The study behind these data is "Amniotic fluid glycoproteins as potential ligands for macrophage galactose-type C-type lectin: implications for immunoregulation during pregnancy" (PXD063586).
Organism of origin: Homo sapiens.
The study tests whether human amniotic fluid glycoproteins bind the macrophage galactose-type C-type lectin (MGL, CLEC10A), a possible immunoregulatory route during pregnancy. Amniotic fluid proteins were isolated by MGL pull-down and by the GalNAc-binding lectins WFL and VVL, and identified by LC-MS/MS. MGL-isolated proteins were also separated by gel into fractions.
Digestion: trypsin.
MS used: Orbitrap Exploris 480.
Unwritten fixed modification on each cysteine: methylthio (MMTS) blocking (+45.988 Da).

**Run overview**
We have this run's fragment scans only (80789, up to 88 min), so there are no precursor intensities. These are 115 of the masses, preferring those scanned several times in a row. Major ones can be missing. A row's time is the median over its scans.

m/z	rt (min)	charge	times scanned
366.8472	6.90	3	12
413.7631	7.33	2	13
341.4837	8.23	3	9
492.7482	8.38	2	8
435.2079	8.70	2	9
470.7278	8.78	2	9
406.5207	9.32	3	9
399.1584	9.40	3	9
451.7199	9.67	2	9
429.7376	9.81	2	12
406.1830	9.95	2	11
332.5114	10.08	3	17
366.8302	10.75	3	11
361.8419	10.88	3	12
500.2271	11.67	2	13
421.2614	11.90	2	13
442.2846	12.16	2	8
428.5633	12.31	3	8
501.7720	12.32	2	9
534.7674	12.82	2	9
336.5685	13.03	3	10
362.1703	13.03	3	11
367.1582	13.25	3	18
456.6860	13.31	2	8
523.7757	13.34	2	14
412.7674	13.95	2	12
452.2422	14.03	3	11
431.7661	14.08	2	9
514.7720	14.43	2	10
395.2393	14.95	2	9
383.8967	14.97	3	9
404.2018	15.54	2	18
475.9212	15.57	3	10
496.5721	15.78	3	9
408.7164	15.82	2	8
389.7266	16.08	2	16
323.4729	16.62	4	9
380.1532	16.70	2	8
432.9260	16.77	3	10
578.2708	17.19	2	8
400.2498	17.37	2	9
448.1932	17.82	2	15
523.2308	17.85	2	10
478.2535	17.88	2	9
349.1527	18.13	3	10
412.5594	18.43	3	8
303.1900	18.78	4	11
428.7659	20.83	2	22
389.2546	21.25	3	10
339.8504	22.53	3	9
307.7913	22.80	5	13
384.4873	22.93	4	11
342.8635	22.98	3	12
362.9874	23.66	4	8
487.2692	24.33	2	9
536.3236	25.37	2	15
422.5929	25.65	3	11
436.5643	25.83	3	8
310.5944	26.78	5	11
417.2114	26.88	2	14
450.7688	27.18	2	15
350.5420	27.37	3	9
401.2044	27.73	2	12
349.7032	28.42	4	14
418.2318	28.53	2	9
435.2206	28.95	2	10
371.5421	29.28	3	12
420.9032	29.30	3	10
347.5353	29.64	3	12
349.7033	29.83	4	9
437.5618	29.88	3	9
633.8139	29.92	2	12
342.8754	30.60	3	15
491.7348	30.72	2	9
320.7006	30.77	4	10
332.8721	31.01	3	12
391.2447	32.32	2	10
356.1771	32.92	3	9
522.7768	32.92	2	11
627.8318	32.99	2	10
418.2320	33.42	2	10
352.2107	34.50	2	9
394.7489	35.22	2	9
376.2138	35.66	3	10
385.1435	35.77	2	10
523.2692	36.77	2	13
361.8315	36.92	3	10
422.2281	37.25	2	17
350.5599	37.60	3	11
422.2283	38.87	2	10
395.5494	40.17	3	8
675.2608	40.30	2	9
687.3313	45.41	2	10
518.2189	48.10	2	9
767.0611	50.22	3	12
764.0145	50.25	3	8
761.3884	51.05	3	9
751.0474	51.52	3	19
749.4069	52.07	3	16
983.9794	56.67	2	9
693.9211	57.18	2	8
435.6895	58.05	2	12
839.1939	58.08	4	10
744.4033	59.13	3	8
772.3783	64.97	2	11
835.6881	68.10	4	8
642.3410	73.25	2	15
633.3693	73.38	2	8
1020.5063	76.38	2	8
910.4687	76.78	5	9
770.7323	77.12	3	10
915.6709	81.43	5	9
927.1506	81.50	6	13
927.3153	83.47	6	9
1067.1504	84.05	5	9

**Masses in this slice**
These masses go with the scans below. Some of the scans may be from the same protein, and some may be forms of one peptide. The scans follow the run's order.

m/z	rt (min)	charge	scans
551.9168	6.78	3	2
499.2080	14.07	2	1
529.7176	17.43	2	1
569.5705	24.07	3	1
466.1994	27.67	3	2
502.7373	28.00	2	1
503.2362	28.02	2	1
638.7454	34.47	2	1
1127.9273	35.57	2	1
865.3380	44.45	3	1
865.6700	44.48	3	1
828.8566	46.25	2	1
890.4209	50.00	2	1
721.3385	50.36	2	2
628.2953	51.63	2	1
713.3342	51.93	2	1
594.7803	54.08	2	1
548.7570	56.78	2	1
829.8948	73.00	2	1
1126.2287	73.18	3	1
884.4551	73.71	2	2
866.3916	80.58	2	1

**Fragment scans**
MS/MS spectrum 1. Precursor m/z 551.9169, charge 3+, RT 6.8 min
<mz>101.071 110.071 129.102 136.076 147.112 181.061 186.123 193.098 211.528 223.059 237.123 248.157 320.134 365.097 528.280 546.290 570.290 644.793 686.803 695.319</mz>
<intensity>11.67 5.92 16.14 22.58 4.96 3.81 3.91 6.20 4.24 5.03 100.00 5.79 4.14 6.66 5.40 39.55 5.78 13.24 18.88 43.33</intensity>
Proposed peptides:
* TYTCNVDHKPSNTK (probable)
Protein: Immunoglobulin heavy constant gamma 2 (IGHG2, P01859) (or a close relative)
What each peak is: Imm-H (110.07), y1-H2O (129.10), Imm-Y (136.08), y1 (147.11), a2 (237.12), y2 (248.16), internal TCN (365.10), y5-H2O (528.28), y5 (546.29), y10 2+ (570.29), y11 2+ (644.79), y12-NH3 2+ (686.80), y12 2+ (695.32)

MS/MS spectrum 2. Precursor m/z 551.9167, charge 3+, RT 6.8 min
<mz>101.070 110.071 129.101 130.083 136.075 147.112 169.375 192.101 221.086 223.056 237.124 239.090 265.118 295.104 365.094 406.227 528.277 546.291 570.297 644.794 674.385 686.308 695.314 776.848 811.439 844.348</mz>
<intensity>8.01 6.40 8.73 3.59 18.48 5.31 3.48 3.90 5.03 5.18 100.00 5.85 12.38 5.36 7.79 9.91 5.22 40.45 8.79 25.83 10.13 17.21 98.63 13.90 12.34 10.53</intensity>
The same precursor as scan 1 and at about the same time. The peaks in common include that scan's y1, y5, y10 2+, y11 2+ and y12 2+.
Proposed peptides:
* TYTCNVDHKPSNTK (secure)
Protein: Immunoglobulin heavy constant gamma 2 (IGHG2, P01859) (or a close relative)
What each peak is: Imm-H (110.07), y1-H2O (129.10), Imm-Y (136.08), y1 (147.11), a2 (237.12), b2 (265.12), internal TCN (365.09), y7 2+ (406.23), y5-H2O (528.28), y5 (546.29), y10 2+ (570.30), y11 2+ (644.79), y6 (674.39), y12-H2O 2+ (686.31), y12 2+ (695.31), y13 2+ (776.85), y7 (811.44)

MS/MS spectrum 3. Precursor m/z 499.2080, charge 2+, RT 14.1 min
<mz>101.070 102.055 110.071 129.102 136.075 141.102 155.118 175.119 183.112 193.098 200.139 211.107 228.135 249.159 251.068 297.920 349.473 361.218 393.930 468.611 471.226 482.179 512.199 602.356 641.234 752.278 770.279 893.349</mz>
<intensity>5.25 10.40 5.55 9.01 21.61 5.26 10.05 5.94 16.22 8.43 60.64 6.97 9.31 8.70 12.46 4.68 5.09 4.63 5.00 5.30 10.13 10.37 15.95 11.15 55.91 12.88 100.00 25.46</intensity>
Proposed peptides:
* NLEESCTR (secure)
Protein: Complement C3 (C3, P01024)
What each peak is: Imm-E (102.06), y1 (175.12), a2 (200.14), b2-NH3 (211.11), b2 (228.14), y4 (512.20), y5 (641.23), y6-H2O (752.28), y6 (770.28)

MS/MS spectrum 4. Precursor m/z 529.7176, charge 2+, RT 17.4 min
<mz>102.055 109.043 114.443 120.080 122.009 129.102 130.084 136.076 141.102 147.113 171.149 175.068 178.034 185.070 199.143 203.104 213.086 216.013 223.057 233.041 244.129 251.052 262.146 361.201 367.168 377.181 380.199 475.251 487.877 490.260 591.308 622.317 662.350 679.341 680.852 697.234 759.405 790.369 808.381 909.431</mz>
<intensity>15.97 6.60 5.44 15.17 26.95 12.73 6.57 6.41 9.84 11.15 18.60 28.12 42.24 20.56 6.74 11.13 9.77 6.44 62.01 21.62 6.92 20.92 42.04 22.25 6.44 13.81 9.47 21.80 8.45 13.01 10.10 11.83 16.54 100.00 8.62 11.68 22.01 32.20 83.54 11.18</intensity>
Proposed peptides:
* CTEGFNVDK (secure)
Protein: Vitronectin (VTN, P04004)
What each peak is: Imm-E (102.06), Imm-F (120.08), a1 (122.01), y1-H2O (129.10), y1-NH3 (130.08), y1 (147.11), a2 (223.06), b2-H2O (233.04), y2-H2O (244.13), b2 (251.05), y4 (475.25), y5 (622.32), y6 (679.34), y7-H2O (790.37), y7 (808.38), y8 (909.43)

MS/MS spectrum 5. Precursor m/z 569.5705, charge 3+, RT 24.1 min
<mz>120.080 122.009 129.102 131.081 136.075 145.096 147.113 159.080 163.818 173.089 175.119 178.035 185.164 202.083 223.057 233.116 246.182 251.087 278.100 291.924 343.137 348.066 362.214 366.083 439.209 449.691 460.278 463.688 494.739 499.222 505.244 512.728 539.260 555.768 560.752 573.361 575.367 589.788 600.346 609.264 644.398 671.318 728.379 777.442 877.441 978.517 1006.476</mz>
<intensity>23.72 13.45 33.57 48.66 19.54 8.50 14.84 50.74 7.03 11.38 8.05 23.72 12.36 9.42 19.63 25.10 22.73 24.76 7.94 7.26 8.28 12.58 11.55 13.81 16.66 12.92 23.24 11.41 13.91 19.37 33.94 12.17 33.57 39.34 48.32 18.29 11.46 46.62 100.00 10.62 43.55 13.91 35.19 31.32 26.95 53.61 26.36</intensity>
Proposed peptides:
* CTDYTAECKPQVTR (secure)
Protein: Vitronectin (VTN, P04004)
What each peak is: a1 (122.01), Imm-Y (136.08), y1 (175.12), a2 (223.06), b3-H2O (348.07), b3 (366.08), y8-H2O 2+ (494.74), y9 2+ (539.26), y10 2+ (589.79), y5 (600.35), y11 2+ (671.32), y7 (877.44), y8 (1006.48)

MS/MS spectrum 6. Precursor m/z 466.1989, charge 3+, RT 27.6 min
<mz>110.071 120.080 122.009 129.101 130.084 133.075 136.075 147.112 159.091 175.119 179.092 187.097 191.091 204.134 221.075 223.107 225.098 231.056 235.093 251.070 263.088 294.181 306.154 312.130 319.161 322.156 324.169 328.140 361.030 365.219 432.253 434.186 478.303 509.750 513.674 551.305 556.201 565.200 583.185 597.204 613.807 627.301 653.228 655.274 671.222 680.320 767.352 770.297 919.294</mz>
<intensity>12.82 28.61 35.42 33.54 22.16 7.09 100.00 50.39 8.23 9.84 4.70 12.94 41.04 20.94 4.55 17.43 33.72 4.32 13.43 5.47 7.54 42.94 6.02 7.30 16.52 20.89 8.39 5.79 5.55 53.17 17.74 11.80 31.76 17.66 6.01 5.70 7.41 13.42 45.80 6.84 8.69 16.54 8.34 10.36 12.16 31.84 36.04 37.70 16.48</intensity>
Proposed peptides:
* VSHSEDDCLAFK (secure)
Protein: Complement C3 (C3, P01024)
What each peak is: Imm-H (110.07), Imm-F (120.08), y1 (147.11), y2 (294.18), b3-H2O (306.15), internal SHS (312.13), b3 (324.17), b6 2+ (328.14), y3 (365.22), y4 (478.30), y5 (627.30), b6 (655.27), b7 (770.30), b8 (919.29)

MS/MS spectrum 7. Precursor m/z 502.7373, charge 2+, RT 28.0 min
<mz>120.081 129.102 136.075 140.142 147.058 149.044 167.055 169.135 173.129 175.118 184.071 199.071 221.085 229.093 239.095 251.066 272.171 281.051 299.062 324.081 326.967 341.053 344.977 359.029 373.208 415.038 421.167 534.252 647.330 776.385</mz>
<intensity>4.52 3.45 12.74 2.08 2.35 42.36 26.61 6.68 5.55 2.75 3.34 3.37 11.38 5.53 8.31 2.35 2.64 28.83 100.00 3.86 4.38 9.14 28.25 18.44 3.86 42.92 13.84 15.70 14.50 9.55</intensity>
Proposed peptides:
* NNELICPR (probable)
Protein: Serine protease inhibitor Kazal-type 5 (SPINK5, Q9NQ38)
What each peak is: y1 (175.12), b2 (229.09), y2 (272.17), y3 (421.17), y4 (534.25), y5 (647.33), y6 (776.39)

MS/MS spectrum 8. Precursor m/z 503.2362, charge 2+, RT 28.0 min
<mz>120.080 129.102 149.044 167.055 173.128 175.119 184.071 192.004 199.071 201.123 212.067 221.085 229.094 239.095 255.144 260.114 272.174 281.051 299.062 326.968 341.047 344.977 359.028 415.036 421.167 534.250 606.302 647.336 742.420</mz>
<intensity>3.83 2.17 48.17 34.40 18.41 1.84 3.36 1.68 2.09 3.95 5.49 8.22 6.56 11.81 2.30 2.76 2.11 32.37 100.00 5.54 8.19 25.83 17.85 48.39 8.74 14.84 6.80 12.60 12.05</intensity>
Proposed peptides:
* NNELICPR with an M+1 precursor (probable)
Protein: Serine protease inhibitor Kazal-type 5 (SPINK5, Q9NQ38)
What each peak is: y1 (175.12), b2-NH3 (212.07), b2 (229.09), y2-NH3 (255.14), y2 (272.17), y3 (421.17), y4 (534.25), y5 (647.34)

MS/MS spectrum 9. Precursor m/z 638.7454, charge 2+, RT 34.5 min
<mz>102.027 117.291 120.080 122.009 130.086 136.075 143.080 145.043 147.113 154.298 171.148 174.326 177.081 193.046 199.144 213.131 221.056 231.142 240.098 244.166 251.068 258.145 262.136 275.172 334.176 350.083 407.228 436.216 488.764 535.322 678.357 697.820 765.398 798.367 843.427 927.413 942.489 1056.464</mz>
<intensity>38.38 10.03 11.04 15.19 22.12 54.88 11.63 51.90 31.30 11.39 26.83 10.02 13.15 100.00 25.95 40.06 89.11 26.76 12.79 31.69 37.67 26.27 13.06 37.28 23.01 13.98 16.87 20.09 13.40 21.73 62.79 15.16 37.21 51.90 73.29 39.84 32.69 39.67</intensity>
Proposed peptides:
* CAEENCFIQK (secure)
Protein: Complement C3 (C3, P01024)
What each peak is: Imm-F (120.08), a1 (122.01), y1-NH3 (130.09), y1 (147.11), a2 (193.05), y2-NH3 (258.15), y2 (275.17), b3 (350.08), y4 (535.32), y6 (798.37), y7 (927.41), y8 (1056.46)

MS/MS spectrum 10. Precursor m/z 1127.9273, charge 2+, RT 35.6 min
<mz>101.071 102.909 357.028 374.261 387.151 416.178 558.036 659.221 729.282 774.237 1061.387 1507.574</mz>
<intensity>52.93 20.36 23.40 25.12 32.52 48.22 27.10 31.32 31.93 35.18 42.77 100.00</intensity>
Proposed peptides:
* ASQEEDSPDSFSSLDSEM(ox)CK with an M+1 precursor (probable)
Protein: Serine protease inhibitor Kazal-type 5 (SPINK5, Q9NQ38)
What each peak is: Imm-Q (101.07), internal QEE (387.15), b4 (416.18), y5 (659.22), b7-H2O (729.28), y6 (774.24), y9 (1061.39), y13 (1507.57)

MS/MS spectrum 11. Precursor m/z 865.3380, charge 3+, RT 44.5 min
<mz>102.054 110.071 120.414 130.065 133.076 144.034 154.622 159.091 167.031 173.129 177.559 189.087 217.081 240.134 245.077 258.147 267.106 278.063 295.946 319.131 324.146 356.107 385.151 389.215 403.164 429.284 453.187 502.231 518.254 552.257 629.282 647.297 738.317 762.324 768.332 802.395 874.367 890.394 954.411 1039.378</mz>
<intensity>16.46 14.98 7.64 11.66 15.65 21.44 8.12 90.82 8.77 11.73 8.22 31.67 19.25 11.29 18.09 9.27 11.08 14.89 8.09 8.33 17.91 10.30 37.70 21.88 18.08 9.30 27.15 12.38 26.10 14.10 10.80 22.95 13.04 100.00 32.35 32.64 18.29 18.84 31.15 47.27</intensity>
Proposed peptides:
* DTWVEHWPEEDECQDEENQK with an M+2 precursor (secure)
Protein: Complement C3 (C3, P01024)
What each peak is: Imm-E (102.05), Imm-H (110.07), Imm-W (159.09), a2 (189.09), b2 (217.08), internal ED (245.08), y2-NH3 (258.15), internal CQ (278.06), internal HW (324.15), b3-H2O (385.15), y3 (389.22), b3 (403.16), internal EHW (453.19), b4 (502.23), y4 (518.25), internal WVEH (552.26), y5-H2O (629.28), y5 (647.30), y6 (762.32), b6 (768.33), y7 (890.39), b7 (954.41), y8 (1039.38)

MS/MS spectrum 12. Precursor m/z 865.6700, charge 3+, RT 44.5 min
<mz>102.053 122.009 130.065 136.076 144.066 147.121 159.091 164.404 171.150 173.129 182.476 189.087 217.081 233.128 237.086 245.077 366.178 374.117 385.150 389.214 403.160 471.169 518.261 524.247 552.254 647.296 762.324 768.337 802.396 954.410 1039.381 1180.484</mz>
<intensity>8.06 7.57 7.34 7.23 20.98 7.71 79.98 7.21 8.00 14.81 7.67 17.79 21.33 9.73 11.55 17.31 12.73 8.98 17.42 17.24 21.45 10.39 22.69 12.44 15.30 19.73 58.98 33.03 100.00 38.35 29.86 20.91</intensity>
Proposed peptides:
* DTWVEHWPEEDECQDEENQK with an M+3 precursor (secure)
Protein: Complement C3 (C3, P01024)
What each peak is: Imm-E (102.05), Imm-W (159.09), a2 (189.09), b2 (217.08), internal ED (245.08), internal VEH (366.18), internal EED (374.12), b3-H2O (385.15), y3 (389.21), b3 (403.16), internal PEED (471.17), y4 (518.26), internal WVEH (552.25), y5 (647.30), y6 (762.32), b6 (768.34), b7 (954.41), y8 (1039.38)

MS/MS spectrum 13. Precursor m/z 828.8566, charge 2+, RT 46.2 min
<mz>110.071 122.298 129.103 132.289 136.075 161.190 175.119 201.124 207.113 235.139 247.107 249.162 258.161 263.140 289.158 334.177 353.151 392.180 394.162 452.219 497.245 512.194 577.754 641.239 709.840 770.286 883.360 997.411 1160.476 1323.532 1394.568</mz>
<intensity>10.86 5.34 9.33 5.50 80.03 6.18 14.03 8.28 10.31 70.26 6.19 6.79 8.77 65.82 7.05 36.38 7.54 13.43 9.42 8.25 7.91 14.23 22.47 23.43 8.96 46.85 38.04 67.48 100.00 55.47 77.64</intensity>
Relative to scan 3, this peptide measures about 659.30 Da heavier. The peaks in common include scan 3's y1, y4, y5 and y6.
Proposed peptides:
* VYAYYNLEESCTR (secure)
Protein: Complement C3 (C3, P01024)
What each peak is: Imm-Y (136.08), y1 (175.12), y2-H2O (258.16), b2 (263.14), b3 (334.18), b4 (497.25), y4 (512.19), y5 (641.24), y6 (770.29), y7 (883.36), y8 (997.41), y9 (1160.48), y10 (1323.53), y11 (1394.57)

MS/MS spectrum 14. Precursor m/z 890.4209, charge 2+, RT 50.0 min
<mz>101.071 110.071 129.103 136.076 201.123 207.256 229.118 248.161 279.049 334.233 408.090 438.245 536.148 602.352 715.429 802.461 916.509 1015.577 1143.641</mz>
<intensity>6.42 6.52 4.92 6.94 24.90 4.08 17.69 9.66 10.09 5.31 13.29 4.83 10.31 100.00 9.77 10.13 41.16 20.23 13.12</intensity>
Proposed peptides:
* DICEEQVNSLPGSITK with an M+1 precursor (secure)
Protein: Complement C3 (C3, P01024)
What each peak is: Imm-Q (101.07), y1-H2O (129.10), a2 (201.12), b2 (229.12), y2 (248.16), internal CE (279.05), internal CEE (408.09), internal CEEQ (536.15), y6 (602.35), y7 (715.43), y8 (802.46), y9 (916.51), y10 (1015.58), y11 (1143.64)

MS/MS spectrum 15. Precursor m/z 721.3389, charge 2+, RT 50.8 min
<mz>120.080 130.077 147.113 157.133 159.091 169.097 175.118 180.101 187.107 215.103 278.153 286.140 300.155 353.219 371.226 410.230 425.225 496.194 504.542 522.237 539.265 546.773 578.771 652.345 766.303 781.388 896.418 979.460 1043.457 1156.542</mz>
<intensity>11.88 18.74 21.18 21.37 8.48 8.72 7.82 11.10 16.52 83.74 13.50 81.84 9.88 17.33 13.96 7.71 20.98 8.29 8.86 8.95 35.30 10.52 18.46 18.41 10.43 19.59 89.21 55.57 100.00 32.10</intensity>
Proposed peptides:
* VDALM(ox)DEINFMK (secure)
Protein: Keratin, type II cytoskeletal 5 (KRT5, P13647) (or a close relative), a common contaminant
What each peak is: Imm-F (120.08), y1 (147.11), a2 (187.11), b2 (215.10), y2 (278.15), b3 (286.14), internal DAL (300.16), y3 (425.23), y8 2+ (522.24), y4 (539.27), y9-CH4SO 2+ (546.77), y9 2+ (578.77), y5 (652.35), y6 (781.39), y7 (896.42), y8-CH4SO (979.46), y8 (1043.46), y9 (1156.54)

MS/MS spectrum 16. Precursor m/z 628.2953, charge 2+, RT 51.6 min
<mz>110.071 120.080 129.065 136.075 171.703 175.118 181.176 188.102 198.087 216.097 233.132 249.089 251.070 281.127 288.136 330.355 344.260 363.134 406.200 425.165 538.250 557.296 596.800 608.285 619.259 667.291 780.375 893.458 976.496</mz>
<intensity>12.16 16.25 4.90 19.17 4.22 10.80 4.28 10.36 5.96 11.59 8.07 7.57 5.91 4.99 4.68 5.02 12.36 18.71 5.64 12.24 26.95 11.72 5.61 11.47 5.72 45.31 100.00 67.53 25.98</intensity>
Proposed peptides:
* NTM(ox)ILEICTR (secure)
Protein: Complement C3 (C3, P01024)
What each peak is: y1 (175.12), a2 (188.10), b2-H2O (198.09), b2 (216.10), internal TM(ox) (249.09), b3 (363.13), y3 (425.17), y4 (538.25), y5 (667.29), y6 (780.38), y7 (893.46), y8-CH4SO (976.50)

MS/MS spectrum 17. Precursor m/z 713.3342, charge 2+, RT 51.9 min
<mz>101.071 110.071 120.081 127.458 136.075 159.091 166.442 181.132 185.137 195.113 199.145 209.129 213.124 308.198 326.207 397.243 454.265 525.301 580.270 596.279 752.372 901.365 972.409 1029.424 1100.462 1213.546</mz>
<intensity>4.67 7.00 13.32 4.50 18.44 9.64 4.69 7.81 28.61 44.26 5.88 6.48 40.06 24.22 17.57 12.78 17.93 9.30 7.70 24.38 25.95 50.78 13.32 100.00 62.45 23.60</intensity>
Proposed peptides:
* (+26)-VSLAGACGVGGYGSR (probable)
Protein: Keratin, type II cytoskeletal 5 (KRT5, P13647) (or a close relative), a common contaminant
What each peak is: Imm-Y (136.08), b2-H2O (195.11), b2 (213.12), b3-H2O (308.20), b3 (326.21), b4 (397.24), b5 (454.27), b6 (525.30), y6 (596.28), y8 (752.37), y9 (901.37), y10 (972.41), y11 (1029.42), y12 (1100.46), y13 (1213.55)

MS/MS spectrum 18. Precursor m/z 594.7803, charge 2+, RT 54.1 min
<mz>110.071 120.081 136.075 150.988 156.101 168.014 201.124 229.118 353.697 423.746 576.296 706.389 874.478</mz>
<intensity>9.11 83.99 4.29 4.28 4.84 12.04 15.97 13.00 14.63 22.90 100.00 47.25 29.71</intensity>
Proposed peptides:
* VELLHNPAFC (probable)
Protein: Complement C3 (C3, P01024)
What each peak is: Imm-H (110.07), Imm-F (120.08), y1 (168.01), a2 (201.12), b2 (229.12), b6 2+ (353.70), b6 (706.39), b8 (874.48)

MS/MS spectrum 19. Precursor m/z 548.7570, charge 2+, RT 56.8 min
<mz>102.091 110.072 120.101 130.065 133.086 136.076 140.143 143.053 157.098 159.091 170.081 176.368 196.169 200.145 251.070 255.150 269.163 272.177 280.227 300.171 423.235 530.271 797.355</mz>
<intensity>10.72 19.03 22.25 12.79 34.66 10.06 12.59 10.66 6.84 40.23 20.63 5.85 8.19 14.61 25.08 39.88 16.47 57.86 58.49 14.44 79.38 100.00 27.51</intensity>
Proposed peptides:
* WLGCPAPGHL (uncertain)
Protein: Vitronectin (VTN, P04004), if the peptide is right
What each peak is: Imm-H (110.07), Imm-W (159.09), y2 (269.16), a2 (272.18), b2 (300.17), y4 (423.24), y8 (797.36)

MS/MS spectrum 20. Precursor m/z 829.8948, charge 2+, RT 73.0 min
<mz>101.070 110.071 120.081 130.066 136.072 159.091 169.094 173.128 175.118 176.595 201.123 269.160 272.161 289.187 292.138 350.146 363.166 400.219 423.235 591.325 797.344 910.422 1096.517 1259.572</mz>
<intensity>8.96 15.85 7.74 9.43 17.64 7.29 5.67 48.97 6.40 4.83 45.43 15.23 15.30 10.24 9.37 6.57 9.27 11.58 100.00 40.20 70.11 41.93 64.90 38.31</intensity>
Proposed peptides:
* SIAQYWLGCPAPGHL (secure)
Protein: Vitronectin (VTN, P04004)
What each peak is: Imm-Q (101.07), Imm-H (110.07), Imm-W (159.09), a2 (173.13), b2 (201.12), y2 (269.16), b3 (272.16), internal AQY (363.17), b4 (400.22), y4 (423.24), y6 (591.33), y8 (797.34), y9 (910.42), y10 (1096.52), y11 (1259.57)

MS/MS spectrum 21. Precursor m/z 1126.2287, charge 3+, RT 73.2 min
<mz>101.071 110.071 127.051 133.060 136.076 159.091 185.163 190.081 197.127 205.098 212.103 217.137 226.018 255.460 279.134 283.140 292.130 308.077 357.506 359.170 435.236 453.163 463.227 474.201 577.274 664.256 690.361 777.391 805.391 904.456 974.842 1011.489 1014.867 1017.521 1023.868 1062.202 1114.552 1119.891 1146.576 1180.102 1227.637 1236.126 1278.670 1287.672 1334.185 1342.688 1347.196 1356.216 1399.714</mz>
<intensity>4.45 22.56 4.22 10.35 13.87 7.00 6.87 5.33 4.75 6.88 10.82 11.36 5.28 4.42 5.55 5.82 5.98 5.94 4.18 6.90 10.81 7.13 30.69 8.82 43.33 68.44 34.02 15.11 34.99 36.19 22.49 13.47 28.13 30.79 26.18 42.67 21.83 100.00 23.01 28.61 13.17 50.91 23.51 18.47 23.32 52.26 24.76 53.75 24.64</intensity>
Proposed peptides: not identified

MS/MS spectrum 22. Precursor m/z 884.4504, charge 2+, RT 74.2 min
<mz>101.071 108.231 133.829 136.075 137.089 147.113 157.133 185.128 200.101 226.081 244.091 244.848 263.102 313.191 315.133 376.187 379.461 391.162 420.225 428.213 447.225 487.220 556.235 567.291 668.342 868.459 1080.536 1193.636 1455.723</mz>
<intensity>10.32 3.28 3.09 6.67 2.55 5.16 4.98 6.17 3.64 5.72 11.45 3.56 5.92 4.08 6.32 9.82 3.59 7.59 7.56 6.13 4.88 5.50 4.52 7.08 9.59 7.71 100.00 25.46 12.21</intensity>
Proposed peptides: no reliable match

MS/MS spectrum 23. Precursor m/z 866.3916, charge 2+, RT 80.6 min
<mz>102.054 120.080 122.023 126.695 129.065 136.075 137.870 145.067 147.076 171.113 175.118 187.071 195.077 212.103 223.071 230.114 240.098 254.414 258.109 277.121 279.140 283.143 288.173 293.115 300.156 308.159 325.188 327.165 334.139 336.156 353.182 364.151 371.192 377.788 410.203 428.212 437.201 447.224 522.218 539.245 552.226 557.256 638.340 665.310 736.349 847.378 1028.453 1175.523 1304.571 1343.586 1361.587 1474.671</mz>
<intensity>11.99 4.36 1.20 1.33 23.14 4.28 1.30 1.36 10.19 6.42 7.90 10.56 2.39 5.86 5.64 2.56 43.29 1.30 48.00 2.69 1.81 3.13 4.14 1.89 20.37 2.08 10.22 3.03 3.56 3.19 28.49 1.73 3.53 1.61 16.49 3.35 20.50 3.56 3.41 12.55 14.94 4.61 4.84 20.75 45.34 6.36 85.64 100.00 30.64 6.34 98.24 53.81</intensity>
Proposed peptides:
* EQLGEFYEALDCLR (secure)
Protein: Alpha-1-acid glycoprotein 1 (ORM1, P02763)
What each peak is: a1 (102.05), Imm-F (120.08), Imm-Y (136.08), internal LG (171.11), y1 (175.12), internal GE (187.07), a2 (230.11), b2-H2O (240.10), b2 (258.11), internal EF (277.12), internal YE (293.12), internal LGE (300.16), internal GEF (334.14), b3-H2O (353.18), internal YEA (364.15), b3 (371.19), b4-H2O (410.20), b4 (428.21), y3 (437.20), internal LGEF (447.22), b5-H2O (539.25), y4 (552.23), b5 (557.26), y5 (665.31), y6 (736.35), y7-H2O (847.38), y8 (1028.45), y9 (1175.52), y10 (1304.57), y11-H2O (1343.59), y11 (1361.59), y12 (1474.67)

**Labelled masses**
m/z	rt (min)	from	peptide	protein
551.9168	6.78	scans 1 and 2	TYTCNVDHKPSNTK	IGHG2 (or a close relative)
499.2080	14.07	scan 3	NLEESCTR	C3
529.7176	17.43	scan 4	CTEGFNVDK	VTN
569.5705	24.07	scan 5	CTDYTAECKPQVTR	VTN
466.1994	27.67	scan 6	VSHSEDDCLAFK	C3
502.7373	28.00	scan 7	NNELICPR	SPINK5
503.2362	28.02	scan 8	NNELICPR with an M+1 precursor	SPINK5
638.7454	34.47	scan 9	CAEENCFIQK	C3
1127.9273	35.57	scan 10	ASQEEDSPDSFSSLDSEM(ox)CK with an M+1 precursor	SPINK5
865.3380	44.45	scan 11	DTWVEHWPEEDECQDEENQK with an M+2 precursor	C3
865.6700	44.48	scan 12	DTWVEHWPEEDECQDEENQK with an M+3 precursor	C3
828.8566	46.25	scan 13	VYAYYNLEESCTR	C3
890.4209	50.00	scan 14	DICEEQVNSLPGSITK with an M+1 precursor	C3
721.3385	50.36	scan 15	VDALM(ox)DEINFMK	KRT5 (or a close relative), a contaminant
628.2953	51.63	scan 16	NTM(ox)ILEICTR	C3
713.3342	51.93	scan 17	(+26)-VSLAGACGVGGYGSR	KRT5 (or a close relative), a contaminant
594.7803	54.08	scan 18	VELLHNPAFC	C3
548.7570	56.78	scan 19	WLGCPAPGHL (uncertain)	VTN, if the peptide is right
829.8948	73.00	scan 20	SIAQYWLGCPAPGHL	VTN
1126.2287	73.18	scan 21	no label	-
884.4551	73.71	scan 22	no label	-
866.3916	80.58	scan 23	EQLGEFYEALDCLR	ORM1

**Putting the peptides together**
- Scans 3, 6, 9, 11, 12, 13, 14, 16 and 18: 8 peptides of Complement C3 (C3, P01024). These scans cover residues 864-873, 1156-1171, 1382-1391, 1451-1462, 1479-1491, 1513-1522 and 1625-1644 of its 1663 residues.
- Scans 4, 5 and 20: 3 peptides of Vitronectin (VTN, P04004). These scans cover residues 28-36, 51-64 and 464-478 of its 478 residues. Scan 19 may belong here too.
- Scans 7, 8 and 10: 2 peptides of Serine protease inhibitor Kazal-type 5 (SPINK5, Q9NQ38). These scans cover residues 925-932 and 975-994 of its 1064 residues.
- Scans 15 and 17: 2 peptides of Keratin, type II cytoskeletal 5 (KRT5, P13647), a common contaminant. These scans cover residues 49-63 and 293-304 of its 590 residues.